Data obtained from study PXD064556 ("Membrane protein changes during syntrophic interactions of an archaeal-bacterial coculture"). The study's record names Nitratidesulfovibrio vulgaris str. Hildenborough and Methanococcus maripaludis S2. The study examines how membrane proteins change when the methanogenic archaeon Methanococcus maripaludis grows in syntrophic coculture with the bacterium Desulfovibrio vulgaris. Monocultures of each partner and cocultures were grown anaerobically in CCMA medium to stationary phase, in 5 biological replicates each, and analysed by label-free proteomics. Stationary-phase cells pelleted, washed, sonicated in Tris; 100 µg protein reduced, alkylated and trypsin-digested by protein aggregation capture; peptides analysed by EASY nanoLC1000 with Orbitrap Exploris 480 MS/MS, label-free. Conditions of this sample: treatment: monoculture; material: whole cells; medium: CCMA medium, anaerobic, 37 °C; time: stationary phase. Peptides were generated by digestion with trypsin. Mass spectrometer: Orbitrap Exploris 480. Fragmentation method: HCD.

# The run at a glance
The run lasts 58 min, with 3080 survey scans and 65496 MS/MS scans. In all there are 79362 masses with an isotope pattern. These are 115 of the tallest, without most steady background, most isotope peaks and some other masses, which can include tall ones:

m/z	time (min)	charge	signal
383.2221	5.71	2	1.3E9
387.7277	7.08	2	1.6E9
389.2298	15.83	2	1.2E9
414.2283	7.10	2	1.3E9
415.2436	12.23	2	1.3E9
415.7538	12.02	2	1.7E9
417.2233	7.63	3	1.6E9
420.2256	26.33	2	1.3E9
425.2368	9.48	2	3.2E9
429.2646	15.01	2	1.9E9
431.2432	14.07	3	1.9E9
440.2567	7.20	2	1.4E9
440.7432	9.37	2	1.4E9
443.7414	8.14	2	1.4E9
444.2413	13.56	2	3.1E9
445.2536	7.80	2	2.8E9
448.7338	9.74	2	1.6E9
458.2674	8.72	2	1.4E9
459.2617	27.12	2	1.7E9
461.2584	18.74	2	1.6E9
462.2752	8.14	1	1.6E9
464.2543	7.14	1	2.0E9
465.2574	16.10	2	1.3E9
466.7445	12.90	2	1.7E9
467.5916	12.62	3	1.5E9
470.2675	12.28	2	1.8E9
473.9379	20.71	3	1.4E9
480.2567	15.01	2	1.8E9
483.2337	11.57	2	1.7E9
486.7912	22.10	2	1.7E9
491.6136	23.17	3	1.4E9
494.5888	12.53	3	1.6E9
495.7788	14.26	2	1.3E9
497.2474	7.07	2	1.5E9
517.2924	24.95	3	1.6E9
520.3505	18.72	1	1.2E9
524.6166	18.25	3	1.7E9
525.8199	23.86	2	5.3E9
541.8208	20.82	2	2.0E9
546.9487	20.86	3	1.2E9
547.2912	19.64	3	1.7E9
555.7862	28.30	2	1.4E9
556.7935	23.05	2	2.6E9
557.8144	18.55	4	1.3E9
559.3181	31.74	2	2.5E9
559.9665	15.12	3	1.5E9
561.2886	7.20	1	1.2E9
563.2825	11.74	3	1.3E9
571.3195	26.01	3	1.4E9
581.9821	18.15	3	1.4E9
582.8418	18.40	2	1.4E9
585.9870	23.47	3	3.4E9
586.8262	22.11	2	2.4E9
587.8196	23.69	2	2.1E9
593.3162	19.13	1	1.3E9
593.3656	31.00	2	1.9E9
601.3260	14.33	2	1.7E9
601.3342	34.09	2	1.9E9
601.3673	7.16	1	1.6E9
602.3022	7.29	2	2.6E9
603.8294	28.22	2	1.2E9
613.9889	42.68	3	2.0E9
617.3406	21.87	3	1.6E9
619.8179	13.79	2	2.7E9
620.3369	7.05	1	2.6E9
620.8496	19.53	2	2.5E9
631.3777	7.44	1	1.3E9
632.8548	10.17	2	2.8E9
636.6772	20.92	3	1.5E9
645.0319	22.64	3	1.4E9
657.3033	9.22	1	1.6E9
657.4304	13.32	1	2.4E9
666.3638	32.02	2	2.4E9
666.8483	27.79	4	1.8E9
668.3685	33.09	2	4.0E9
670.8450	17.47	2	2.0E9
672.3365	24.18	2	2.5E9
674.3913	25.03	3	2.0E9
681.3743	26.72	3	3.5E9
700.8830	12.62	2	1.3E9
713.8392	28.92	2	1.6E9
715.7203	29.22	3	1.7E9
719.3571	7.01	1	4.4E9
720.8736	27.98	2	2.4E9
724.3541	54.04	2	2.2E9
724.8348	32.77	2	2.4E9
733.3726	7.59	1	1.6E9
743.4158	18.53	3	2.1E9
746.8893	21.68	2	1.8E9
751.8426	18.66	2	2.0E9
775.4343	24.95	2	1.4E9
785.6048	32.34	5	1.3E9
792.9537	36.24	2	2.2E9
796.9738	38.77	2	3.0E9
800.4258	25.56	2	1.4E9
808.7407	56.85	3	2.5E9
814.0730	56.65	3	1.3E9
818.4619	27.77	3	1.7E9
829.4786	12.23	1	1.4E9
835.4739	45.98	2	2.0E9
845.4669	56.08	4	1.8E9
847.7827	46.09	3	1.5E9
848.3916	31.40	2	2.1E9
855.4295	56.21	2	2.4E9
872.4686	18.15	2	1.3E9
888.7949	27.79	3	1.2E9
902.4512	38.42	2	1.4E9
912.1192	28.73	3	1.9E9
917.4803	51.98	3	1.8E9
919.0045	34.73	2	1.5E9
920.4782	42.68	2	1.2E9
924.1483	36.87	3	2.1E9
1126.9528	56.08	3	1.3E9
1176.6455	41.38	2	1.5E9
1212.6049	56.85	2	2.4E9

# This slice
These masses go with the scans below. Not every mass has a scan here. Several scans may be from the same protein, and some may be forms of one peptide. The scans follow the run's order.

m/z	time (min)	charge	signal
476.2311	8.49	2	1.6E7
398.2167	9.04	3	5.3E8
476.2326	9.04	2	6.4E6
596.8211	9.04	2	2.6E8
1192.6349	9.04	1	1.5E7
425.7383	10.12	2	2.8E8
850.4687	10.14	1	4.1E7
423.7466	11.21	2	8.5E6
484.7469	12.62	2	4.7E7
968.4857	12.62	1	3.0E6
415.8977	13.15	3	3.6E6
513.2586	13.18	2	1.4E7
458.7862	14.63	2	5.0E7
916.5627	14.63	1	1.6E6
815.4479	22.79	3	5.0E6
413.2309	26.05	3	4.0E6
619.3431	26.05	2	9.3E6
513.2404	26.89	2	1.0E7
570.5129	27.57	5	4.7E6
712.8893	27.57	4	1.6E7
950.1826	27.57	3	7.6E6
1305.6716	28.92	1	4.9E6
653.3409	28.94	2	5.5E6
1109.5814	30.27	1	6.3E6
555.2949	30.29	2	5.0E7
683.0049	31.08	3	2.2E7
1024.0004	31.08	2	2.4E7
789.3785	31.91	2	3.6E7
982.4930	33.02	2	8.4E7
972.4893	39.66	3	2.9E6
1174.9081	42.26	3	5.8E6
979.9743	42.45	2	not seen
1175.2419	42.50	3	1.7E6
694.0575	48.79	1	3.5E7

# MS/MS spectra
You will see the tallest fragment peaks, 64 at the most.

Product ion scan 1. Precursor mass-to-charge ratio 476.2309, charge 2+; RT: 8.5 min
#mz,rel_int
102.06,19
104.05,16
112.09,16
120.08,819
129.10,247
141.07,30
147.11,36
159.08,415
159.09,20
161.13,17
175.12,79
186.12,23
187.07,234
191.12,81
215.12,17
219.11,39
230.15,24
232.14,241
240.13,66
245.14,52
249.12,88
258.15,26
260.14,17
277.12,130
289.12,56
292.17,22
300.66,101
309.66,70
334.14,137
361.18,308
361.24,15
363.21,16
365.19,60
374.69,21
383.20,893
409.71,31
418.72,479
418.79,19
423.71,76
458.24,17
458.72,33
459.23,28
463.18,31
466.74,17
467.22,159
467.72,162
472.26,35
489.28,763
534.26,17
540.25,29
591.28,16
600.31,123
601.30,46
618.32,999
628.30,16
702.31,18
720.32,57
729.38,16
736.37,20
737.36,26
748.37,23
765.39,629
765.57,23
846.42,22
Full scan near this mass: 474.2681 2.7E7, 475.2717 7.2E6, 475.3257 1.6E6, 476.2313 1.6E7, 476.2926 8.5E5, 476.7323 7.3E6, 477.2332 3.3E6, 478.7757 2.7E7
Suggested sequence: DAFEKEGR
Assignment confidence: 0.99
Not ruled out: n/a
Protein: Flavodoxin:Beta-lactamase-like (MMP1135, Q6LY56)
Interpreted peaks: 102.06 [imm E], 112.09 [imm R-NH3], 120.08 [imm F], 159.08 [a2], 175.12 [y1], 187.07 [b2], 191.12 [int AF-CO], 215.12 [y2-NH3], 219.11 [int AF], 230.15 [int EK-CO], 232.14 [y2], 240.13 [int EK-H2O], 245.14 [y4²⁺], 249.12 [int FE-CO], 258.15 [int EK], 277.12 [int FE], 300.66 [y5-H2O²⁺], 309.66 [y5²⁺], 334.14 [b3], 361.18 [y3], 374.69 [y6-NH3²⁺], 383.20 [y6²⁺], 409.71 [y7-H2O²⁺], 418.72 [y7²⁺], 463.18 [b4], 467.22 [precursor-H2O²⁺], 467.72 [precursor-NH3²⁺], 472.26 [y4-NH3], 489.28 [y4], 534.26 [int FEKE], 591.28 [b5], 600.31 [y5-H2O], 601.30 [y5-NH3], 618.32 [y5], 702.31 [b6-H2O], 720.32 [b6], 748.37 [y6-NH3], 765.39 [y6]

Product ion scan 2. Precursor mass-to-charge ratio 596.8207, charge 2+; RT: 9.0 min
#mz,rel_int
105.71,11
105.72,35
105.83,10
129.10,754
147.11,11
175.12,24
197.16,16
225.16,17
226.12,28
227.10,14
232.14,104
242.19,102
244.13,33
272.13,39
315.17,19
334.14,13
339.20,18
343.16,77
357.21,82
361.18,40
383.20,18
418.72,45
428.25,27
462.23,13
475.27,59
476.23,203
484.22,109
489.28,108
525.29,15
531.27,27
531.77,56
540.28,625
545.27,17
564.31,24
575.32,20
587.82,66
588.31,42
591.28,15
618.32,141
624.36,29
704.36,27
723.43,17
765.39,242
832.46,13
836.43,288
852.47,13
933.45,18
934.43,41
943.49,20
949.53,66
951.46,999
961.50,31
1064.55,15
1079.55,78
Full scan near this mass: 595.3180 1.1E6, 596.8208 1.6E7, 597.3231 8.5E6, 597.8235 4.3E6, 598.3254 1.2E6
Against scan 1, the neutral mass is about 241.18 Da heavier. Shared peaks include scan 1's y1, y2, y3, y4, y5, y6, y6²⁺ and y7²⁺. Moved by the same mass: that scan's b2 to 428.25 (b4 here), b3 to 575.32 (b5 here), b4 to 704.36 (b6 here), b5 to 832.46 (b7 here), b6 to 961.50 (b8 here).
Suggested sequence: IKDAFEKEGR
Assignment confidence: 0.99
Not ruled out: n/a
Protein: Flavodoxin:Beta-lactamase-like (MMP1135, Q6LY56)
Interpreted peaks: 175.12 [y1], 225.16 [b2-NH3], 232.14 [y2], 242.19 [b2], 244.13 [int KD], 315.17 [int KDA], 334.14 [int DAF], 339.20 [b3-H2O], 357.21 [b3], 361.18 [y3], 383.20 [y6²⁺], 418.72 [y7²⁺], 428.25 [b4], 462.23 [int KDAF], 476.23 [y8²⁺], 489.28 [y4], 531.27 [y9-H2O²⁺], 531.77 [y9-NH3²⁺], 540.28 [y9²⁺], 575.32 [b5], 587.82 [precursor-H2O²⁺], 588.31 [precursor-NH3²⁺], 618.32 [y5], 704.36 [b6], 765.39 [y6], 832.46 [b7], 836.43 [y7], 933.45 [y8-H2O], 934.43 [y8-NH3], 943.49 [b8-H2O], 951.46 [y8], 961.50 [b8], 1079.55 [y9]

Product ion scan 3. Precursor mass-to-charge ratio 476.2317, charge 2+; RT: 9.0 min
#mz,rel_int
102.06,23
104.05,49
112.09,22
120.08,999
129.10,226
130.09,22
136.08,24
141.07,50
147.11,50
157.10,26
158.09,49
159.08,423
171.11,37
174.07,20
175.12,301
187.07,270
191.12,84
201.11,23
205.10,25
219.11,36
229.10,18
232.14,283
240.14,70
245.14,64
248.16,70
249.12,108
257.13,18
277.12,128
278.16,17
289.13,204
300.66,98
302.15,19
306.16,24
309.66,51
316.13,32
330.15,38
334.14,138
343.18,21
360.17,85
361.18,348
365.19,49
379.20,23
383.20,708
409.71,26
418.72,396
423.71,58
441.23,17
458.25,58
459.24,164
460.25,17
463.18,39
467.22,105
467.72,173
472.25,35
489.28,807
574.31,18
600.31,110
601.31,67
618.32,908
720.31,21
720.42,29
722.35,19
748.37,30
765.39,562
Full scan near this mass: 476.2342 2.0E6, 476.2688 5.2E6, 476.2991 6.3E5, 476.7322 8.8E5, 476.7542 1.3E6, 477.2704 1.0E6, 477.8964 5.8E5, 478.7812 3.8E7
Same precursor as scan 1. Shared peaks include that scan's y3, y4, y4²⁺, y5, y5²⁺, y6, y6²⁺ and y7²⁺.
Suggested sequence: DAFEKEGR
Assignment confidence: 0.99
Not ruled out: n/a
Protein: Flavodoxin:Beta-lactamase-like (MMP1135, Q6LY56)
Interpreted peaks: 102.06 [imm E], 112.09 [imm R-NH3], 120.08 [imm F], 158.09 [y1-NH3], 159.08 [a2], 175.12 [y1], 187.07 [b2], 191.12 [int AF-CO], 219.11 [int AF], 232.14 [y2], 245.14 [y4²⁺], 249.12 [int FE-CO], 277.12 [int FE], 300.66 [y5-H2O²⁺], 309.66 [y5²⁺], 316.13 [b3-H2O], 334.14 [b3], 343.18 [y3-H2O], 361.18 [y3], 383.20 [y6²⁺], 409.71 [y7-H2O²⁺], 418.72 [y7²⁺], 463.18 [b4], 467.22 [precursor-H2O²⁺], 467.72 [precursor-NH3²⁺], 472.25 [y4-NH3], 489.28 [y4], 600.31 [y5-H2O], 618.32 [y5], 765.39 [y6]

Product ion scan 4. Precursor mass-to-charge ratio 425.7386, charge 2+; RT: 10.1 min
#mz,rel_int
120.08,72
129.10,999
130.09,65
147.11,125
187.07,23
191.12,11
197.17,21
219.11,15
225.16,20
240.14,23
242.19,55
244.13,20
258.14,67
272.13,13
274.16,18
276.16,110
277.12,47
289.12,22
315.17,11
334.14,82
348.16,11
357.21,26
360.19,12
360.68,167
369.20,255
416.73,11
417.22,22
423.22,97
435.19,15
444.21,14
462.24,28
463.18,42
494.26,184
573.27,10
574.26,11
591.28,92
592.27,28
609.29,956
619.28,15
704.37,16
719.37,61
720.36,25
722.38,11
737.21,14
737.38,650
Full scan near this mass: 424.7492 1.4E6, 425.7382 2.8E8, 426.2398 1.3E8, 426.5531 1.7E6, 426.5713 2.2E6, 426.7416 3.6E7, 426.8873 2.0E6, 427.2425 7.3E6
Compared with scan 2, this peptide measures about 342.16 Da lighter. Shared peaks include that scan's b2, b3 and b6. Moved by the same mass: that scan's y4 to 147.11 (y1 here), y5 to 276.16 (y2 here), y6 to 423.22 (y3 here), y7 to 494.26 (y4 here), y8 to 609.29 (y5 here).
Suggested sequence: IKDAFEK
Assignment confidence: 0.99
Not ruled out: n/a
Protein: Flavodoxin:Beta-lactamase-like (MMP1135, Q6LY56)
Interpreted peaks: 120.08 [imm F], 129.10 [y1-H2O], 130.09 [y1-NH3], 147.11 [y1], 187.07 [int DA], 191.12 [int AF-CO], 219.11 [int AF], 225.16 [b2-NH3], 242.19 [b2], 244.13 [int KD], 258.14 [y2-H2O], 276.16 [y2], 277.12 [int FE], 315.17 [int KDA], 334.14 [int DAF], 348.16 [int AFE], 357.21 [b3], 360.19 [y6-H2O²⁺], 360.68 [y6-NH3²⁺], 369.20 [y6²⁺], 416.73 [precursor-H2O²⁺], 417.22 [precursor-NH3²⁺], 423.22 [y3], 462.24 [int KDAF], 463.18 [int DAFE], 494.26 [y4], 591.28 [y5-H2O], 609.29 [y5], 704.37 [b6], 719.37 [y6-H2O], 720.36 [y6-NH3], 737.38 [y6]

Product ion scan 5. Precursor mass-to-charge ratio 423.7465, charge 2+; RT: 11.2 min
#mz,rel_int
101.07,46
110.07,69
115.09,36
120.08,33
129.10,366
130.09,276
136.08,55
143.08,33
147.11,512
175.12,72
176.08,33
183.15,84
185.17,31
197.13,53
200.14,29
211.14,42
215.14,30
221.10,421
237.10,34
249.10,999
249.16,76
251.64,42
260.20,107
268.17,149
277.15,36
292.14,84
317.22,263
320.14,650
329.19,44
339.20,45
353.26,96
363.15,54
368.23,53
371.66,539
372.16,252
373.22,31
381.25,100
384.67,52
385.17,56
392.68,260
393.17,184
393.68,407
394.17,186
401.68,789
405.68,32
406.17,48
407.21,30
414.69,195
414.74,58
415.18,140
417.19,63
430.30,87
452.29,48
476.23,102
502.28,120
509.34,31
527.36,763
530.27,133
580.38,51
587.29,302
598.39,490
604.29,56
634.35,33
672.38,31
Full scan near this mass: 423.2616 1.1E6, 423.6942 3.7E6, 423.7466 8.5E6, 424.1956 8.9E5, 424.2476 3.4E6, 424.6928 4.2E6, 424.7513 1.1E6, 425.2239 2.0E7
Suggested sequence: unknown

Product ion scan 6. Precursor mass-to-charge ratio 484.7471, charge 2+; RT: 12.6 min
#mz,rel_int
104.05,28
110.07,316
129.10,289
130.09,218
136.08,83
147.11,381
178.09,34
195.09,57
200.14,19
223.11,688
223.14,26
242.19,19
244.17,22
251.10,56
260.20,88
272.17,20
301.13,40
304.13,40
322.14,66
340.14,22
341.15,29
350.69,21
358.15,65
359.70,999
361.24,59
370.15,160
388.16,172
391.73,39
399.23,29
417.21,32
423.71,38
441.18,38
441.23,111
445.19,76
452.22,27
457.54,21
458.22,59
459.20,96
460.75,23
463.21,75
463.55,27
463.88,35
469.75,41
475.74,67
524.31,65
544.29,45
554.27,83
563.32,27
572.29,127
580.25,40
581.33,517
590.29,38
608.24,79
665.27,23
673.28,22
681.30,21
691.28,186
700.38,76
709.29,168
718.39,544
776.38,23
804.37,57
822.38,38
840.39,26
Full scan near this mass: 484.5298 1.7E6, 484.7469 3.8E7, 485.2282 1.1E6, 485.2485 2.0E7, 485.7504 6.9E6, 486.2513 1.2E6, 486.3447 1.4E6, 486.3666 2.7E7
Suggested sequence: SYHGYTLK
Assignment confidence: 0.99
Not ruled out: n/a
Protein: Flavodoxin:Beta-lactamase-like (MMP1135, Q6LY56)
Interpreted peaks: 110.07 [imm H], 129.10 [y1-H2O], 130.09 [y1-NH3], 136.08 [imm Y], 147.11 [y1], 195.09 [int HG], 223.11 [a2], 242.19 [y2-H2O], 251.10 [b2], 260.20 [y2], 301.13 [int YH], 304.13 [int GYT-H2O], 322.14 [int GYT], 350.69 [y6-H2O²⁺], 358.15 [int YHG], 359.70 [y6²⁺], 361.24 [y3], 370.15 [b3-H2O], 388.16 [b3], 441.23 [y7²⁺], 445.19 [b4], 459.20 [int HGYT], 475.74 [precursor-H2O²⁺], 524.31 [y4], 563.32 [y5-H2O], 580.25 [a5], 581.33 [y5], 608.24 [b5], 681.30 [a6], 691.28 [b6-H2O], 700.38 [y6-H2O], 709.29 [b6], 718.39 [y6], 804.37 [b7-H2O], 822.38 [b7]

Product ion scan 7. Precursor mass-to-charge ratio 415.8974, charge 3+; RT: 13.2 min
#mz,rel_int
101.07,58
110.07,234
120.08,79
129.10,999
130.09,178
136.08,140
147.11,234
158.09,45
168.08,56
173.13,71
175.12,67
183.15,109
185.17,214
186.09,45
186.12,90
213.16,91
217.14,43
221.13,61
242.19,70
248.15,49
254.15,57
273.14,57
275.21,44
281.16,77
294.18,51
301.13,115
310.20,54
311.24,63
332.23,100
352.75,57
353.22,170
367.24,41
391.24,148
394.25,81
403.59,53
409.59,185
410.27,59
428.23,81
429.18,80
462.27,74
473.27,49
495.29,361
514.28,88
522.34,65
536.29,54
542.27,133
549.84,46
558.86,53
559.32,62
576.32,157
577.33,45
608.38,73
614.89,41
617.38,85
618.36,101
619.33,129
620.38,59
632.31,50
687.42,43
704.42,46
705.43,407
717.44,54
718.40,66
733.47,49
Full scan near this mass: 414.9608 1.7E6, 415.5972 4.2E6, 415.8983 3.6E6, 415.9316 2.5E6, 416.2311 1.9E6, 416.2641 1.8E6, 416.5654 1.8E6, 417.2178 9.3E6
Suggested sequence: HYAGLKNAPFK
Assignment confidence: 0.99
Not ruled out: n/a
Protein: Flavodoxin:Beta-lactamase-like (MMP1135, Q6LY56)
Interpreted peaks: 110.07 [imm H], 120.08 [imm F], 129.10 [y1-H2O], 130.09 [y1-NH3], 136.08 [imm Y], 147.11 [y1], 273.14 [a2], 294.18 [y2], 301.13 [b2], 391.24 [y3], 428.23 [b8²⁺], 429.18 [b4], 462.27 [y4], 514.28 [a5], 542.27 [b5], 576.32 [y5], 704.42 [y6]
Probable co-eluting peptide: QGILKPIYGKK, 3+, precursor 415.60. Ions: 186.09 [b2], 275.21 [y2], 332.23 [y3], 495.29 [y4], 608.38 [y5], 705.43 [y6]

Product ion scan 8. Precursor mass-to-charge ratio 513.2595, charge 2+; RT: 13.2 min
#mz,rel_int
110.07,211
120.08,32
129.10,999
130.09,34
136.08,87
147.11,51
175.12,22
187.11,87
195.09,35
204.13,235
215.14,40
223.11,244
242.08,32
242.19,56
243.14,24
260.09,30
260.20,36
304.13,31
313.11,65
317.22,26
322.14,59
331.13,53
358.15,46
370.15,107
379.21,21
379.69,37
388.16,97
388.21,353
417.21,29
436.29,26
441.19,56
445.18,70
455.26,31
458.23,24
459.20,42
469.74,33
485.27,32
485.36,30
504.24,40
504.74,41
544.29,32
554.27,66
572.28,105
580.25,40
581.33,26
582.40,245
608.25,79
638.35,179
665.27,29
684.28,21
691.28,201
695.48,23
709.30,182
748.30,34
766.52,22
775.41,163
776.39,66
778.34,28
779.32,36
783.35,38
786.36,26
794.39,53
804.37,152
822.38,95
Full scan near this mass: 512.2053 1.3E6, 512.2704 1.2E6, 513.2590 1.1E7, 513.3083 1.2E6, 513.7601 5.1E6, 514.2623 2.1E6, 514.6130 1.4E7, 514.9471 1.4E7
Against scan 6, this peptide measures about 57.02 Da heavier. Recurring here: scan 6's b3, b4, b5, b6 and b7. Moved by the same mass: that scan's y1 to 204.13 (y2 here), y2 to 317.22 (y3 here), y4 to 581.33 (y5 here), y5 to 638.35 (y6 here), y6 to 775.41 (y7 here).
Suggested sequence: SYHGYTLKG
Assignment confidence: 0.99
Not ruled out: n/a
Protein: Flavodoxin:Beta-lactamase-like (MMP1135, Q6LY56)
Interpreted peaks: 110.07 [imm H], 136.08 [imm Y], 187.11 [y2-NH3], 195.09 [int HG], 204.13 [y2], 215.14 [int TL], 223.11 [a2], 242.19 [int LK], 304.13 [int GYT-H2O], 317.22 [y3], 322.14 [int GYT], 358.15 [int YHG], 370.15 [b3-H2O], 379.21 [y7-H2O²⁺], 379.69 [y7-NH3²⁺], 388.16 [b3], 388.21 [y7²⁺], 445.18 [b4], 459.20 [int HGYT], 469.74 [y8²⁺], 504.74 [precursor-NH3²⁺], 580.25 [a5], 581.33 [y5], 608.25 [b5], 638.35 [y6], 691.28 [b6-H2O], 709.30 [b6], 775.41 [y7], 794.39 [a7], 804.37 [b7-H2O], 822.38 [b7]

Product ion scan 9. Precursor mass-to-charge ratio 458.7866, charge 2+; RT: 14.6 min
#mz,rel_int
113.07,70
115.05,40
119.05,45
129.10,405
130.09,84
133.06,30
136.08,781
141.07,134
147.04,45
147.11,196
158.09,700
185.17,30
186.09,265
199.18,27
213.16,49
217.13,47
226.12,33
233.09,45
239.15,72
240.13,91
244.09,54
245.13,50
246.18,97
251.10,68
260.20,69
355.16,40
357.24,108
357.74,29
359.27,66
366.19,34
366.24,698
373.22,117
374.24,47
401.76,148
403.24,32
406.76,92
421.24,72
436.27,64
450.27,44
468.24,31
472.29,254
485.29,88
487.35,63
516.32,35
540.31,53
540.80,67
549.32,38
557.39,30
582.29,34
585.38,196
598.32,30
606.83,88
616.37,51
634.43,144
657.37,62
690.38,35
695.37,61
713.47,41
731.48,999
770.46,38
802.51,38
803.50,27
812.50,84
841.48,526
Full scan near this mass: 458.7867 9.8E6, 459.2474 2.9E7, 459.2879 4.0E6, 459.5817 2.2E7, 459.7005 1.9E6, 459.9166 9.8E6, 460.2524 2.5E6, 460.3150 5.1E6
Suggested sequence: NAPFKVIK
Assignment confidence: 0.99
Not ruled out: n/a
Protein: Flavodoxin:Beta-lactamase-like (MMP1135, Q6LY56)
Interpreted peaks: 129.10 [y1-H2O], 130.09 [y1-NH3], 147.11 [y1], 158.09 [a2], 185.17 [int VI-CO], 186.09 [b2], 213.16 [int VI], 217.13 [int PF-CO], 245.13 [int PF], 260.20 [y2], 359.27 [y3], 366.24 [y6²⁺], 373.22 [int PFK], 401.76 [y7²⁺], 450.27 [precursor-NH3²⁺], 472.29 [int PFKV], 585.38 [int PFKVI], 634.43 [y5], 657.37 [b6], 731.48 [y6], 770.46 [b7], 802.51 [y7]

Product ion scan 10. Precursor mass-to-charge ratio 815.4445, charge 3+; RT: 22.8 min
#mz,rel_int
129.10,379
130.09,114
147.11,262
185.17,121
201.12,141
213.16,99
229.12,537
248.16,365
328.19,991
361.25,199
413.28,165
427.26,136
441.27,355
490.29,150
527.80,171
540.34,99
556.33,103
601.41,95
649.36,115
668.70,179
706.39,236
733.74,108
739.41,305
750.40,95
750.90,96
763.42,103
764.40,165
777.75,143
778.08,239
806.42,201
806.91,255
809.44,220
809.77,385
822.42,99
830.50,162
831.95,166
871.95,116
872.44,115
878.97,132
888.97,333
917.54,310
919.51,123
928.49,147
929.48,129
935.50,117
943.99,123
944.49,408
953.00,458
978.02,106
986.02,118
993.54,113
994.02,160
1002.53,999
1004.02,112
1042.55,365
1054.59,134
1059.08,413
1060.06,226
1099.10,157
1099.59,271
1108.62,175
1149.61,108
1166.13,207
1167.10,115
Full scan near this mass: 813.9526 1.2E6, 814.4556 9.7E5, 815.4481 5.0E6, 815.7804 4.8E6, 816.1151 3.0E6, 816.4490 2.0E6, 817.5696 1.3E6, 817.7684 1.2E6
Suggested sequence: IDVIVQNHVEKDHSGALVEITK
Assignment confidence: 0.99
Not ruled out: n/a
Protein: Flavodoxin:Beta-lactamase-like (MMP1135, Q6LY56)
Interpreted peaks: 129.10 [y1-H2O], 130.09 [y1-NH3], 147.11 [y1], 185.17 [int VI-CO], 201.12 [a2], 213.16 [int VI], 229.12 [b2], 248.16 [y2], 328.19 [b3], 361.25 [y3], 413.28 [a4], 427.26 [int DVIV], 441.27 [b4], 490.29 [y4], 527.80 [y10²⁺], 540.34 [b5], 649.36 [y12²⁺], 706.39 [y19³⁺], 739.41 [y20³⁺], 763.42 [y14²⁺], 764.40 [b13²⁺], 777.75 [y21³⁺], 778.08 [y21³⁺ 13C], 809.44 [precursor-H2O³⁺], 809.77 [precursor-NH3³⁺], 830.50 [y8], 831.95 [y15²⁺], 871.95 [b16²⁺], 888.97 [y16²⁺], 917.54 [y9], 919.51 [b8], 928.49 [b17²⁺], 943.99 [y17-H2O²⁺], 944.49 [y17-NH3²⁺], 953.00 [y17²⁺], 978.02 [b18²⁺], 993.54 [y18-H2O²⁺], 994.02 [y18-NH3²⁺], 1002.53 [y18²⁺], 1042.55 [b19²⁺], 1054.59 [y10], 1059.08 [y19²⁺], 1099.10 [b20²⁺], 1099.59 [y20-H2O²⁺], 1108.62 [y20²⁺], 1149.61 [b21²⁺], 1166.13 [y21²⁺]

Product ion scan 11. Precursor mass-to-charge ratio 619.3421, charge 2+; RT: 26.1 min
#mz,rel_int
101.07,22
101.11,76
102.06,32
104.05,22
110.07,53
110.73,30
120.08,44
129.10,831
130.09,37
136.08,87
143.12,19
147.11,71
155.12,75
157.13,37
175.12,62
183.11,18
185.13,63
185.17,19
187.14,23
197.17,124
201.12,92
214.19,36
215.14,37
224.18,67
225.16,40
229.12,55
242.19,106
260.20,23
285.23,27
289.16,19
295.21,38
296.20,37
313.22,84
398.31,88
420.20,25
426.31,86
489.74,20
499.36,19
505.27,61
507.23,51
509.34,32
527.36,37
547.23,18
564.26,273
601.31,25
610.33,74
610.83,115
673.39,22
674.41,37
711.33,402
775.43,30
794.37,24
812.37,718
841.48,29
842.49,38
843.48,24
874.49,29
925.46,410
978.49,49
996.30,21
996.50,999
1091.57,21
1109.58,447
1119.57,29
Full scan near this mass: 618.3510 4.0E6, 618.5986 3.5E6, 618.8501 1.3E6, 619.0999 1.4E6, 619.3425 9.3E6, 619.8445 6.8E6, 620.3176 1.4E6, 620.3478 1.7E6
Suggested sequence: KLALTFGSMGGR
Assignment confidence: 0.99
Not ruled out: n/a
Protein: a variant or close relative of Flavodoxin:Beta-lactamase-like (MMP1135, Q6LY56)
Interpreted peaks: 101.11 [a1], 104.05 [imm M], 120.08 [imm F], 157.13 [int LA-CO], 175.12 [y1], 185.13 [int LA], 187.14 [int LT-CO], 214.19 [a2], 215.14 [int LT], 224.18 [b2-H2O], 225.16 [b2-NH3], 242.19 [b2], 285.23 [a3], 289.16 [y3], 295.21 [b3-H2O], 296.20 [b3-NH3], 313.22 [b3], 398.31 [a4], 420.20 [y4], 426.31 [b4], 489.74 [y10-H2O²⁺], 499.36 [a5], 507.23 [y5], 509.34 [b5-H2O], 527.36 [b5], 547.23 [y6-NH3], 564.26 [y6], 610.33 [precursor-H2O²⁺], 610.83 [precursor-NH3²⁺], 711.33 [y7], 812.37 [y8], 925.46 [y9], 978.49 [y10-H2O], 996.50 [y10], 1091.57 [y11-H2O], 1109.58 [y11]

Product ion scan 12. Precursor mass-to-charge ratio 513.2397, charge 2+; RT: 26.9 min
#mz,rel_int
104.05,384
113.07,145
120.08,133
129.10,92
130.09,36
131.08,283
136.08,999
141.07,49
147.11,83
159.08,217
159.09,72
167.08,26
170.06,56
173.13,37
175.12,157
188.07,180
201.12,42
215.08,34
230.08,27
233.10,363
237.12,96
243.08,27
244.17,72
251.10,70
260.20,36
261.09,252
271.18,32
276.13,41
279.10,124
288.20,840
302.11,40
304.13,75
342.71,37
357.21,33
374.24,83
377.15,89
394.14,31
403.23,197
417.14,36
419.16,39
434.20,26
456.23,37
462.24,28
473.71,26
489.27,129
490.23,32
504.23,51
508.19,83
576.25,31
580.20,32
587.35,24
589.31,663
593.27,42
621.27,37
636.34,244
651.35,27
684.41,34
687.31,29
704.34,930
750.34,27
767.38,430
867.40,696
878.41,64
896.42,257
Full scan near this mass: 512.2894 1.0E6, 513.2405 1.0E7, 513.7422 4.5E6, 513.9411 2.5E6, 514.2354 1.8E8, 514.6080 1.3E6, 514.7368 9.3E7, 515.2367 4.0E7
Suggested sequence: GTYDWDIR
Assignment confidence: 0.99
Not ruled out: n/a
Protein: Flavodoxin:Beta-lactamase-like (MMP1135, Q6LY56)
Interpreted peaks: 131.08 [a2], 136.08 [imm Y], 141.07 [b2-H2O], 159.08 [b2], 159.09 [imm W], 175.12 [y1], 271.18 [y2-NH3], 279.10 [int YD], 288.20 [y2], 302.11 [int DW], 304.13 [b3-H2O], 403.23 [y3], 417.14 [int DWD], 419.16 [b4-H2O], 434.20 [y6²⁺], 504.23 [precursor-H2O²⁺], 580.20 [int YDWD], 589.31 [y4], 687.31 [y5-NH3], 704.34 [y5], 867.40 [y6]

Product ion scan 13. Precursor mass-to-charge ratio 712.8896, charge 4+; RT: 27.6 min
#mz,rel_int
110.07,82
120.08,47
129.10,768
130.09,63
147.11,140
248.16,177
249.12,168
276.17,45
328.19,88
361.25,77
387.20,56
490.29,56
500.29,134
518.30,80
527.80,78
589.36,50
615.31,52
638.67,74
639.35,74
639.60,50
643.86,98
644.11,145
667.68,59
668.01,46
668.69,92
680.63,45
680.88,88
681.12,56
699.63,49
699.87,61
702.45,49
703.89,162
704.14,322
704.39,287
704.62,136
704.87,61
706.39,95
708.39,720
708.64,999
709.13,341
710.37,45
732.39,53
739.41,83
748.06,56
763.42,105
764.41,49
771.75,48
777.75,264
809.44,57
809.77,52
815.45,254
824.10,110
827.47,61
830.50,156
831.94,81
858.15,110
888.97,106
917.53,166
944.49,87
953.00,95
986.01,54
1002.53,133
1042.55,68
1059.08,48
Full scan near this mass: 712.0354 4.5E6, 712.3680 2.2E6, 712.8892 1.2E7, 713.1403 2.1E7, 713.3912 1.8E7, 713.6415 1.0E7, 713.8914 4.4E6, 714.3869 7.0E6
Relative to scan 10, the neutral mass is about 404.22 Da heavier. The peaks in common include that scan's y15²⁺, y16²⁺, y17²⁺, y18²⁺, y19²⁺, y19³⁺, y20³⁺ and y21³⁺. Moved by the same mass: scan 10's b3 to 732.39 (b6 here).
Suggested sequence: EFKIDVIVQNHVEKDHSGALVEITK
Assignment confidence: 0.99
Not ruled out: n/a
Protein: Flavodoxin:Beta-lactamase-like (MMP1135, Q6LY56)
Interpreted peaks: 110.07 [imm H], 120.08 [imm F], 129.10 [y1-H2O], 130.09 [y1-NH3], 147.11 [y1], 248.16 [y2], 249.12 [a2], 276.17 [int FK], 328.19 [int IDV], 361.25 [y3], 387.20 [b3-H2O], 490.29 [y4], 500.29 [b4-H2O], 518.30 [b4], 527.80 [y10²⁺], 589.36 [y5], 615.31 [b5-H2O], 643.86 [y23⁴⁺], 644.11 [y23⁴⁺ 13C], 668.69 [y18³⁺], 680.63 [y24⁴⁺], 680.88 [y24⁴⁺ 13C], 681.12 [y24⁴⁺ 13C2], 702.45 [y6], 704.87 [y13-H2O²⁺], 706.39 [y19³⁺], 708.39 [precursor-H2O⁴⁺], 708.64 [precursor-NH3⁴⁺], 732.39 [b6], 739.41 [y20³⁺], 763.42 [y14²⁺], 777.75 [y21³⁺], 815.45 [y22³⁺], 827.47 [b7-H2O], 830.50 [y8], 831.94 [y15²⁺], 858.15 [y23³⁺], 888.97 [y16²⁺], 917.53 [y9], 944.49 [y17-NH3²⁺], 953.00 [y17²⁺], 1002.53 [y18²⁺], 1059.08 [y19²⁺]

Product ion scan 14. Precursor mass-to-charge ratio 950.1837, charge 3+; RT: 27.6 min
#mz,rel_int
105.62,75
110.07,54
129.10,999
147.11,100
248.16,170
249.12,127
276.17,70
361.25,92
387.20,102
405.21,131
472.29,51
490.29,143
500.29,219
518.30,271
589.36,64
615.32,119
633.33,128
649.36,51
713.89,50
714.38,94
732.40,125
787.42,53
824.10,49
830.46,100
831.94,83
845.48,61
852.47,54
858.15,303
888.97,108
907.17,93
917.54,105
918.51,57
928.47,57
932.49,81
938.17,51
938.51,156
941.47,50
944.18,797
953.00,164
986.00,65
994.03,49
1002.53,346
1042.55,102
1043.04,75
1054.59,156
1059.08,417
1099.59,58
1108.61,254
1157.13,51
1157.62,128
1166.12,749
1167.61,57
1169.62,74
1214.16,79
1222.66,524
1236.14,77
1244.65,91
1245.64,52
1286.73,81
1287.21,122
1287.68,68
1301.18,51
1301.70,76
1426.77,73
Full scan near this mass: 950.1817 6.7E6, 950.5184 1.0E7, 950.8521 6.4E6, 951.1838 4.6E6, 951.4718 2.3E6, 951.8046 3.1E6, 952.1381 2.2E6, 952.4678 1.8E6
The same neutral mass as scan 13, at another charge and at about the same time. The peaks in common include that scan's y5, y9, y15²⁺, y16²⁺, y17²⁺, y18²⁺, y19²⁺ and y23³⁺.
Suggested sequence: EFKIDVIVQNHVEKDHSGALVEITK
Assignment confidence: 0.99
Not ruled out: n/a
Protein: Flavodoxin:Beta-lactamase-like (MMP1135, Q6LY56)
Interpreted peaks: 110.07 [imm H], 129.10 [y1-H2O], 147.11 [y1], 248.16 [y2], 249.12 [a2], 276.17 [int FK], 361.25 [y3], 387.20 [b3-H2O], 405.21 [b3], 490.29 [y4], 500.29 [b4-H2O], 518.30 [b4], 589.36 [y5], 615.32 [b5-H2O], 633.33 [b5], 649.36 [y12²⁺], 713.89 [y13²⁺], 714.38 [b6-H2O], 732.40 [b6], 831.94 [y15²⁺], 845.48 [b7], 858.15 [y23³⁺], 888.97 [y16²⁺], 907.17 [y24³⁺], 917.54 [y9], 944.18 [precursor-H2O³⁺], 953.00 [y17²⁺], 994.03 [y18-NH3²⁺], 1002.53 [y18²⁺], 1054.59 [y10], 1059.08 [y19²⁺], 1108.61 [y20²⁺], 1157.13 [y21-H2O²⁺], 1157.62 [y21-NH3²⁺], 1166.12 [y21²⁺], 1169.62 [y11], 1214.16 [y22-NH3²⁺], 1222.66 [y22²⁺], 1236.14 [b22-NH3²⁺], 1244.65 [b22²⁺], 1286.73 [y23²⁺], 1301.18 [b23²⁺], 1426.77 [y13]

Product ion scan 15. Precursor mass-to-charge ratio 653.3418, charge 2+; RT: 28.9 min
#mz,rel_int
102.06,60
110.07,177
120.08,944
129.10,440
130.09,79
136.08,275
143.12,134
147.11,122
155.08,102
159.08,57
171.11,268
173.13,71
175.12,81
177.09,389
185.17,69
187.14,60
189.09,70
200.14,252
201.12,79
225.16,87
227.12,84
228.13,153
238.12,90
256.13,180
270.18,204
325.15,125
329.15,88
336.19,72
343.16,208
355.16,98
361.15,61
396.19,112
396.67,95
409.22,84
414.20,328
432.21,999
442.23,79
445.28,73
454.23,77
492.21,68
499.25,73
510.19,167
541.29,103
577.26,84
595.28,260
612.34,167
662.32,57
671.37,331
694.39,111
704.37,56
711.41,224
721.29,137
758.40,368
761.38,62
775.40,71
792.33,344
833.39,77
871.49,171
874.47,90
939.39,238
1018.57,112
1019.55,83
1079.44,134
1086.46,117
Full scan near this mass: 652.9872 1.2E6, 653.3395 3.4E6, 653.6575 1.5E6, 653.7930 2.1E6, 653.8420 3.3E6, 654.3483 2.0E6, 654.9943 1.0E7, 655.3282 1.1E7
Suggested sequence: VAVIDNVYPGTSA
Assignment confidence: 0.99
Not ruled out: n/a
Protein: Flavodoxin:Beta-lactamase-like (MMP1135, Q6LY56)
Interpreted peaks: 136.08 [imm Y], 143.12 [a2], 159.08 [y2-H2O], 171.11 [b2], 177.09 [y2], 238.12 [int PGT-H2O], 256.13 [int PGT], 270.18 [b3], 329.15 [int DNV], 343.16 [int IDN], 414.20 [y5-H2O], 432.21 [y5], 442.23 [int VIDN], 577.26 [y6-H2O], 595.28 [y6], 612.34 [b6], 694.39 [b7-NH3], 711.41 [b7], 874.47 [b8]

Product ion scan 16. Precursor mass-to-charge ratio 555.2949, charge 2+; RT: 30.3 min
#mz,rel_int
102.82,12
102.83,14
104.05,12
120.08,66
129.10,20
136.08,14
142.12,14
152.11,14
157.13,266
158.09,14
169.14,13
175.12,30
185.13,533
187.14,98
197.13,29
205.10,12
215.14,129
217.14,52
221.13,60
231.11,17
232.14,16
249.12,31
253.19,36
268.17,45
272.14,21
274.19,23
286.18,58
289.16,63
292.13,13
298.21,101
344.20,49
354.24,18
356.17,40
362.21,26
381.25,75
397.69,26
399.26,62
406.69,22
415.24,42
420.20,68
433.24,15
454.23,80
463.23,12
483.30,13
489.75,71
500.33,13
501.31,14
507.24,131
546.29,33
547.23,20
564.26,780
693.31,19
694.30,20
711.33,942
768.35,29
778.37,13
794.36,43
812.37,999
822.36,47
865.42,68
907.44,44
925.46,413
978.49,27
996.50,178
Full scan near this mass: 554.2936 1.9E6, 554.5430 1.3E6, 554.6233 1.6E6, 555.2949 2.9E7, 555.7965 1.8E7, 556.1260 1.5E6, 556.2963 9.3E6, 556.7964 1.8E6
Compared with scan 11, this peptide measures about 128.09 Da lighter. Shared peaks include scan 11's y3, y4, y5, y6, y7, y8, y9 and y10. Moved by the same mass: that scan's b3 to 185.13 (b2 here), b4 to 298.21 (b3 here), b5 to 399.26 (b4 here).
Suggested sequence: LALTFGSMGGR
Assignment confidence: 0.99
Not ruled out: n/a
Protein: a variant or close relative of Flavodoxin:Beta-lactamase-like (MMP1135, Q6LY56)
Interpreted peaks: 104.05 [imm M], 120.08 [imm F], 157.13 [a2], 158.09 [y1-NH3], 175.12 [y1], 185.13 [b2], 187.14 [int LT-CO], 197.13 [int LT-H2O], 205.10 [int FG], 215.14 [int LT], 221.13 [int TF-CO], 231.11 [int TF-H2O], 232.14 [y2], 249.12 [int TF], 268.17 [int ALT-H2O], 272.14 [y3-NH3], 286.18 [int ALT], 289.16 [y3], 292.13 [int FGS], 298.21 [b3], 344.20 [int LTF-H2O], 356.17 [y7²⁺], 362.21 [int LTF], 381.25 [b4-H2O], 397.69 [y8-H2O²⁺], 399.26 [b4], 406.69 [y8²⁺], 420.20 [y4], 433.24 [int ALTF], 454.23 [y9-H2O²⁺], 463.23 [y9²⁺], 489.75 [y10-H2O²⁺], 507.24 [y5], 546.29 [precursor-H2O²⁺], 547.23 [y6-NH3], 564.26 [y6], 693.31 [y7-H2O], 694.30 [y7-NH3], 711.33 [y7], 794.36 [y8-H2O], 812.37 [y8], 907.44 [y9-H2O], 925.46 [y9], 978.49 [y10-H2O], 996.50 [y10]

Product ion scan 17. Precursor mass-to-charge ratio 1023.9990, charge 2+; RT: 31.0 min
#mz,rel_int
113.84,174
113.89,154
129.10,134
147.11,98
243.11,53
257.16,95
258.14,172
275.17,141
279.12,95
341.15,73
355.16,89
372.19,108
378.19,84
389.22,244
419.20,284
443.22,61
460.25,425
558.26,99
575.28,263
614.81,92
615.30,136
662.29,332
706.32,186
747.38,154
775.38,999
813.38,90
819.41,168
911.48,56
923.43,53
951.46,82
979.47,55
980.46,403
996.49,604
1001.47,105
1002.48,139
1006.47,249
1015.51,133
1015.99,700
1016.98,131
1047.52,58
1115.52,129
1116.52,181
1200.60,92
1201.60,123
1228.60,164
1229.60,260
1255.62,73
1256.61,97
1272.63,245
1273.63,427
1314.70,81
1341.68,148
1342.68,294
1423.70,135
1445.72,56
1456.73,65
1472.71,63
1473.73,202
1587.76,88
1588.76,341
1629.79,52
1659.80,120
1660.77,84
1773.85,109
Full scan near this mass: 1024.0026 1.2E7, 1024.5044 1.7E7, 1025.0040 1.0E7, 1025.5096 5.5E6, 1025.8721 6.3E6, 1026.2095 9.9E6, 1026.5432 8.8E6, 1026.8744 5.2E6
Suggested sequence: RFDNEIPENILMDANQK
Assignment confidence: 0.99
Not ruled out: n/a
Protein: Flavodoxin:Beta-lactamase-like (MMP1135, Q6LY56)
Interpreted peaks: 129.10 [y1-H2O], 147.11 [y1], 243.11 [int NQ], 257.16 [y2-H2O], 258.14 [y2-NH3], 275.17 [y2], 341.15 [int PEN], 372.19 [y3-NH3], 389.22 [y3], 419.20 [b3], 443.22 [y4-NH3], 460.25 [y4], 558.26 [b9²⁺], 575.28 [y5], 614.81 [b10²⁺], 615.30 [b10²⁺ 13C], 662.29 [b5], 706.32 [y6], 747.38 [a6], 775.38 [b6], 819.41 [y7], 1001.47 [b8], 1115.52 [b9], 1200.60 [a10], 1201.60 [a10 13C], 1228.60 [b10], 1272.63 [y11], 1341.68 [b11], 1587.76 [b13]

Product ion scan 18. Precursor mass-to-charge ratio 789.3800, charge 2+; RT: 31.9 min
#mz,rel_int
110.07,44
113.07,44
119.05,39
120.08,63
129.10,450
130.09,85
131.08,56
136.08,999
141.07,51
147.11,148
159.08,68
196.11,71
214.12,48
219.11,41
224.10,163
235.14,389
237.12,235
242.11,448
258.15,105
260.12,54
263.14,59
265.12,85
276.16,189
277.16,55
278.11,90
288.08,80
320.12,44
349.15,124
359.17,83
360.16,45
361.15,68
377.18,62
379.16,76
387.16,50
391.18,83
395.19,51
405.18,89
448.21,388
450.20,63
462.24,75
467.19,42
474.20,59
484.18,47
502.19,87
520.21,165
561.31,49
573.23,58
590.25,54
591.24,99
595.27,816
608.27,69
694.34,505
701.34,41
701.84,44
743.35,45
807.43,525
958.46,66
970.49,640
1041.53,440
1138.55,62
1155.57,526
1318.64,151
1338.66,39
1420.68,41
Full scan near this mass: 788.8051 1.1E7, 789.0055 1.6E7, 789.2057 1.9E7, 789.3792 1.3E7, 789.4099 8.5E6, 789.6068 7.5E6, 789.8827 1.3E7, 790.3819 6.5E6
Suggested sequence: GTTYNAYLVFGDEK
Assignment confidence: 0.99
Not ruled out: n/a
Protein: Flavodoxin:Beta-lactamase-like (MMP1135, Q6LY56)
Interpreted peaks: 120.08 [imm F], 129.10 [y1-H2O], 130.09 [y1-NH3], 131.08 [a2], 136.08 [imm Y], 141.07 [b2-H2O], 147.11 [y1], 159.08 [b2], 237.12 [int TY-CO], 242.11 [b3-H2O], 258.15 [y2-H2O], 260.12 [b3], 265.12 [int TY], 276.16 [y2], 277.16 [int YL], 278.11 [int YN], 320.12 [int FGD], 349.15 [int YNA], 361.15 [int TYN-H2O], 379.16 [int TYN], 391.18 [y3], 405.18 [b4-H2O], 448.21 [y4], 450.20 [int TYNA], 520.21 [b5-NH3], 590.25 [b6-H2O], 591.24 [b6-NH3], 595.27 [y5], 608.27 [b6], 694.34 [y6], 701.34 [y12-H2O²⁺], 701.84 [y12-H2O²⁺ 13C], 807.43 [y7], 970.49 [y8], 1041.53 [y9], 1138.55 [y10-NH3], 1155.57 [y10], 1318.64 [y11]

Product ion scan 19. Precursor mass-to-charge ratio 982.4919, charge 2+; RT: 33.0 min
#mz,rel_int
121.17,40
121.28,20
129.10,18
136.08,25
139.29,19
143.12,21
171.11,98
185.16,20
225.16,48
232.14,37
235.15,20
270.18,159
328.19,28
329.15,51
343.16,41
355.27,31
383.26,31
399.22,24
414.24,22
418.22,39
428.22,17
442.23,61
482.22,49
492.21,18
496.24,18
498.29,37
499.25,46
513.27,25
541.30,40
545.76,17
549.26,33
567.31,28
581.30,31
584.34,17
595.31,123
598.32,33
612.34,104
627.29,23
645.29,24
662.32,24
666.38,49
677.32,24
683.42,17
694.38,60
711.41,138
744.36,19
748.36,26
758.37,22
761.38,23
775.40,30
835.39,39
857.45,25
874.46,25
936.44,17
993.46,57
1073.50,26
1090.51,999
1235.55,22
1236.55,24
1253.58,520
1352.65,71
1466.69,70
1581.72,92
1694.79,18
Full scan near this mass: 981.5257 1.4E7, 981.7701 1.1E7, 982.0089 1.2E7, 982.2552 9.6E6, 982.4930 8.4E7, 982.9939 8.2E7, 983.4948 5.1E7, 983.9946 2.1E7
Against scan 15, the neutral mass is about 658.30 Da heavier. Shared peaks include scan 15's b2, b3, b6, b7 and b8. Shifted by that mass: scan 15's y2 to 835.39 (y7 here), y5 to 1090.51 (y10 here), y6 to 1253.58 (y11 here).
Suggested sequence: VAVIDNVYPGTSAQMWGR
Assignment confidence: 0.99
Not ruled out: n/a
Protein: Flavodoxin:Beta-lactamase-like (MMP1135, Q6LY56)
Interpreted peaks: 136.08 [imm Y], 143.12 [a2], 171.11 [b2], 232.14 [y2], 270.18 [b3], 328.19 [int VID], 329.15 [int DNV], 343.16 [int IDN], 355.27 [a4], 383.26 [b4], 399.22 [int AVID], 418.22 [y3], 442.23 [int VIDN], 492.21 [int DNVY], 498.29 [b5], 545.76 [y10²⁺], 549.26 [y4], 584.34 [a6], 595.31 [b6-NH3], 612.34 [b6], 627.29 [y11²⁺], 677.32 [y5], 694.38 [b7-NH3], 711.41 [b7], 748.36 [y6], 835.39 [y7], 857.45 [b8-NH3], 874.46 [b8], 936.44 [y8], 993.46 [y9], 1090.51 [y10], 1235.55 [y11-H2O], 1236.55 [y11-NH3], 1253.58 [y11], 1352.65 [y12], 1466.69 [y13], 1581.72 [y14], 1694.79 [y15]

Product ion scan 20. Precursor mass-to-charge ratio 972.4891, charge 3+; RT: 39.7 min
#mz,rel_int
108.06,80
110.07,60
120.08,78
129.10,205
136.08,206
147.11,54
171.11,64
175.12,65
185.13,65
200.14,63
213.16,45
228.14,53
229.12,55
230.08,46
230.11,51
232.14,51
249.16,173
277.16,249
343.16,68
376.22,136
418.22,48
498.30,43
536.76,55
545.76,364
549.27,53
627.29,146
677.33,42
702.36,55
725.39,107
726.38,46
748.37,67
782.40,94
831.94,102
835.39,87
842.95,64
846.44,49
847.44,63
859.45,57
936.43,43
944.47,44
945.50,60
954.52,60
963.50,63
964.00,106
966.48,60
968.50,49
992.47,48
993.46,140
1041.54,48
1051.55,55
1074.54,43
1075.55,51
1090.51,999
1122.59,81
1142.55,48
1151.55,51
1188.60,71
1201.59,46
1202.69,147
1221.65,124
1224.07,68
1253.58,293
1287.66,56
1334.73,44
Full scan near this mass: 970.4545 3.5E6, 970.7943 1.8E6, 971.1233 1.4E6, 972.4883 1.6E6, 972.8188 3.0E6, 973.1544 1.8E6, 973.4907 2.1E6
Against scan 19, this peptide measures about 951.48 Da heavier. Recurring here: scan 19's y6, y7, y8, y9, y10, y10²⁺, y11 and y11²⁺. Shifted by that mass: scan 19's b2 to 1122.59 (b10 here), b3 to 1221.65 (b11 here), b4 to 1334.73 (b12 here).
Suggested sequence: YLVFGDEKVAVIDNVYPGTSAQMWGR
Assignment confidence: 0.99
Not ruled out: n/a
Protein: Flavodoxin:Beta-lactamase-like (MMP1135, Q6LY56)
Interpreted peaks: 120.08 [imm F], 136.08 [imm Y], 171.11 [int VA], 175.12 [y1], 213.16 [int LV], 229.12 [int ID], 230.08 [int DN], 232.14 [y2], 249.16 [a2], 277.16 [b2], 343.16 [int IDN], 376.22 [b3], 418.22 [y3], 536.76 [y10-H2O²⁺], 545.76 [y10²⁺], 549.27 [y4], 627.29 [y11²⁺], 677.33 [y5], 725.39 [b13²⁺], 748.37 [y6], 782.40 [b14²⁺], 831.94 [b15²⁺], 835.39 [y7], 936.43 [y8], 966.48 [precursor-H2O³⁺], 993.46 [y9], 1051.55 [b9], 1075.55 [b20-H2O²⁺], 1090.51 [y10], 1122.59 [b10], 1221.65 [b11], 1253.58 [y11], 1334.73 [b12]

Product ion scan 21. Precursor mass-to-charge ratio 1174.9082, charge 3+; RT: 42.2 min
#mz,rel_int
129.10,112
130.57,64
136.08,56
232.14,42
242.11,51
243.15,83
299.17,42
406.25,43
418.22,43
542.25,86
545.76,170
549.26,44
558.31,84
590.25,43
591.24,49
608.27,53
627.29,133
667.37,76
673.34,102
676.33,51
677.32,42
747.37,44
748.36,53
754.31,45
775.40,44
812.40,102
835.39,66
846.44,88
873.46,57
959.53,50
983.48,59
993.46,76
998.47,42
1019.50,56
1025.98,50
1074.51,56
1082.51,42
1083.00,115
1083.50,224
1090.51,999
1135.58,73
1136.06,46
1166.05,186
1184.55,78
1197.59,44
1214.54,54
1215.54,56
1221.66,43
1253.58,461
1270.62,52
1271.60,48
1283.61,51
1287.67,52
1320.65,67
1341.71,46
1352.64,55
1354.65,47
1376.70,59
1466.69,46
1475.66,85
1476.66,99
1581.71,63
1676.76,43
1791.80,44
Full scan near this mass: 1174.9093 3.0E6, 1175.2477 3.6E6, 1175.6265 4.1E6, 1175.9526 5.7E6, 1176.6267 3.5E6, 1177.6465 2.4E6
Against scan 20, the neutral mass is about 607.26 Da heavier. Shared peaks include that scan's y5, y6, y7, y9, y10, y10²⁺, y11 and y11²⁺. Moved by the same mass, divided by the ion's charge: scan 20's b3 to 983.48 (b9 here), b15²⁺ to 1135.58 (b21²⁺ here).
Suggested sequence: GTTYNAYLVFGDEKVAVIDNVYPGTSAQMWGR
Assignment confidence: 0.90
Not ruled out: n/a
Protein: Flavodoxin:Beta-lactamase-like (MMP1135, Q6LY56)
Interpreted peaks: 136.08 [imm Y], 232.14 [y2], 242.11 [b3-H2O], 418.22 [y3], 542.25 [int PGTSAQ], 545.76 [y10²⁺], 549.26 [y4], 590.25 [b6-H2O], 591.24 [b6-NH3], 608.27 [b6], 627.29 [y11²⁺], 677.32 [y5], 748.36 [y6], 754.31 [b7-NH3], 835.39 [y7], 983.48 [b9], 993.46 [y9], 1090.51 [y10], 1135.58 [b21²⁺], 1253.58 [y11], 1270.62 [y23²⁺], 1352.64 [y12], 1376.70 [y25²⁺], 1466.69 [y13], 1581.71 [y14]

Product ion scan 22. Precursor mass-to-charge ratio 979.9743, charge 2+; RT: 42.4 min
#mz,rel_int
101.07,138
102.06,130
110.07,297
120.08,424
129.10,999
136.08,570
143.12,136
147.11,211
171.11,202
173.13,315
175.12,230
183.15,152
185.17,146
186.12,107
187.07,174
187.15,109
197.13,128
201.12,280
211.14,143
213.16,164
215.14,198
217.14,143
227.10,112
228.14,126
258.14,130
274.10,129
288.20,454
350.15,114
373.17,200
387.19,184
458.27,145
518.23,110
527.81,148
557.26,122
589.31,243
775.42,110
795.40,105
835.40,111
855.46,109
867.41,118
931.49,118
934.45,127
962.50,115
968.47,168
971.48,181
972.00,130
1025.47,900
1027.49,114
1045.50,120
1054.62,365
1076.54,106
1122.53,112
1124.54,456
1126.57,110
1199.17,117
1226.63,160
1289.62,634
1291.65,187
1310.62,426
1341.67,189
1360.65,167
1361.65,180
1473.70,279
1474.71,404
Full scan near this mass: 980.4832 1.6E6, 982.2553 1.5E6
Relative to scan 12, this peptide measures about 933.47 Da heavier. Recurring here: scan 12's y1, y2, y4 and y6.
Suggested sequence: ISEGVYWVGTYDWDIR
Assignment confidence: 0.99
Not ruled out: n/a
Protein: Flavodoxin:Beta-lactamase-like (MMP1135, Q6LY56)
Interpreted peaks: 102.06 [imm E], 136.08 [imm Y], 173.13 [a2], 175.12 [y1], 201.12 [b2], 258.14 [int VGT], 274.10 [int SEG], 288.20 [y2], 373.17 [int SEGV], 387.19 [b4], 589.31 [y4], 835.40 [b7], 867.41 [y6], 1025.47 [y8], 1124.54 [y9], 1310.62 [y10], 1473.70 [y11], 1474.71 [y11 13C]

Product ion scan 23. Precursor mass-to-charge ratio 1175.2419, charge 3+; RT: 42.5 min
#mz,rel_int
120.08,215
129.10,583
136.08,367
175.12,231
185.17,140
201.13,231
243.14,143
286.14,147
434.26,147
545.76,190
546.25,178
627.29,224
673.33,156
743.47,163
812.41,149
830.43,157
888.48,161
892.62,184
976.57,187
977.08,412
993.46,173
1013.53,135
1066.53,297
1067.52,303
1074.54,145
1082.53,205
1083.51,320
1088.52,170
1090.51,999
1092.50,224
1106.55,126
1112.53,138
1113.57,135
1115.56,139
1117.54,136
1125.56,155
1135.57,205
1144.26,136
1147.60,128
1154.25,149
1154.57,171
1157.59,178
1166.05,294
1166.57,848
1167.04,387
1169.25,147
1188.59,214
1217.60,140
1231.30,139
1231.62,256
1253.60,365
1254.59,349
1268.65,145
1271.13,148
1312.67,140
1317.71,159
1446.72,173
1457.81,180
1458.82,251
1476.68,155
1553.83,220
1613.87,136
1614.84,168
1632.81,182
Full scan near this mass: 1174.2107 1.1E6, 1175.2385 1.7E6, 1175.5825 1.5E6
Suggested sequence: GTTYNAYLVFGDEKVAVIDNVYPGTSAQMWGR isolated at M+1
Assignment confidence: 0.15
Not ruled out: GTTYNAYLVFGDEKVAVIDN[+0.9840]VYPGTSAQMWGR (prob. 0.15); something unlisted (prob. 0.70)
The 1 Da shift has two readings: isotope or deamidation.
Protein: Flavodoxin:Beta-lactamase-like (MMP1135, Q6LY56), if the peptide is right
Interpreted peaks for the first candidate: 120.08 [imm F], 136.08 [imm Y], 175.12 [y1], 545.76 [y10²⁺], 627.29 [y11²⁺], 993.46 [y9], 1090.51 [y10], 1135.57 [b21²⁺]

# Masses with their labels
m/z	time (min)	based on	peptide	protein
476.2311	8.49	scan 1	DAFEKEGR	Flavodoxin:Beta-lactamase-like (Q6LY56)
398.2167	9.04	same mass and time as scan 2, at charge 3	IKDAFEKEGR	Flavodoxin:Beta-lactamase-like (Q6LY56)
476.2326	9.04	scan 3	DAFEKEGR	Flavodoxin:Beta-lactamase-like (Q6LY56)
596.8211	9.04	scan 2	IKDAFEKEGR	Flavodoxin:Beta-lactamase-like (Q6LY56)
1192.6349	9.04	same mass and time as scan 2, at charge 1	IKDAFEKEGR	Flavodoxin:Beta-lactamase-like (Q6LY56)
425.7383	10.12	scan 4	IKDAFEK	Flavodoxin:Beta-lactamase-like (Q6LY56)
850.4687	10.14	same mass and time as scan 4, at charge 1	IKDAFEK	Flavodoxin:Beta-lactamase-like (Q6LY56)
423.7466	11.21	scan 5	unknown	-
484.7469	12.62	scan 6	SYHGYTLK	Flavodoxin:Beta-lactamase-like (Q6LY56)
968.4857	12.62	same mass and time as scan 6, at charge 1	SYHGYTLK	Flavodoxin:Beta-lactamase-like (Q6LY56)
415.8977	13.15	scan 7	HYAGLKNAPFK	Flavodoxin:Beta-lactamase-like (Q6LY56)
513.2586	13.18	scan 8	SYHGYTLKG	Flavodoxin:Beta-lactamase-like (Q6LY56)
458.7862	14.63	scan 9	NAPFKVIK	Flavodoxin:Beta-lactamase-like (Q6LY56)
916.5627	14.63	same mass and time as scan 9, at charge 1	NAPFKVIK	Flavodoxin:Beta-lactamase-like (Q6LY56)
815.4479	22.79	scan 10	IDVIVQNHVEKDHSGALVEITK	Flavodoxin:Beta-lactamase-like (Q6LY56)
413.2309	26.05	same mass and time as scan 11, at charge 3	KLALTFGSMGGR	a variant or close relative of Flavodoxin:Beta-lactamase-like (Q6LY56)
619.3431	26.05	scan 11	KLALTFGSMGGR	a variant or close relative of Flavodoxin:Beta-lactamase-like (Q6LY56)
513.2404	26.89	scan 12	GTYDWDIR	Flavodoxin:Beta-lactamase-like (Q6LY56)
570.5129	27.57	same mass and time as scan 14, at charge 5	EFKIDVIVQNHVEKDHSGALVEITK	Flavodoxin:Beta-lactamase-like (Q6LY56)
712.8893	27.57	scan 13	EFKIDVIVQNHVEKDHSGALVEITK	Flavodoxin:Beta-lactamase-like (Q6LY56)
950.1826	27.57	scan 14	EFKIDVIVQNHVEKDHSGALVEITK	Flavodoxin:Beta-lactamase-like (Q6LY56)
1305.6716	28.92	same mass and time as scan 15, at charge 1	VAVIDNVYPGTSA	Flavodoxin:Beta-lactamase-like (Q6LY56)
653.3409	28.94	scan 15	VAVIDNVYPGTSA	Flavodoxin:Beta-lactamase-like (Q6LY56)
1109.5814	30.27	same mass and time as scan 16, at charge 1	LALTFGSMGGR	a variant or close relative of Flavodoxin:Beta-lactamase-like (Q6LY56)
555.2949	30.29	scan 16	LALTFGSMGGR	a variant or close relative of Flavodoxin:Beta-lactamase-like (Q6LY56)
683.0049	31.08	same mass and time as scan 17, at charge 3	RFDNEIPENILMDANQK	Flavodoxin:Beta-lactamase-like (Q6LY56)
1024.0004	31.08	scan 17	RFDNEIPENILMDANQK	Flavodoxin:Beta-lactamase-like (Q6LY56)
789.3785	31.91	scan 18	GTTYNAYLVFGDEK	Flavodoxin:Beta-lactamase-like (Q6LY56)
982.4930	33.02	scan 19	VAVIDNVYPGTSAQMWGR	Flavodoxin:Beta-lactamase-like (Q6LY56)
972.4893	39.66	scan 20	YLVFGDEKVAVIDNVYPGTSAQMWGR	Flavodoxin:Beta-lactamase-like (Q6LY56)
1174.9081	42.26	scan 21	GTTYNAYLVFGDEKVAVIDNVYPGTSAQMWGR	Flavodoxin:Beta-lactamase-like (Q6LY56)
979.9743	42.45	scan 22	ISEGVYWVGTYDWDIR	Flavodoxin:Beta-lactamase-like (Q6LY56)
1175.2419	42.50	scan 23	GTTYNAYLVFGDEKVAVIDNVYPGTSAQMWGR isolated at M+1 (only a guess)	Flavodoxin:Beta-lactamase-like (Q6LY56), if the peptide is right
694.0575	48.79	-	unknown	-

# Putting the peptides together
- Scans 1, 2, 3, 4, 6, 7, 8, 9, 10, 11, 12, 13, 14, 15, 16, 17, 18, 19, 20, 21 and 22: 19 peptides of Flavodoxin:Beta-lactamase-like (MMP1135, Q6LY56) or of its close relatives. Scan 23 may belong here too.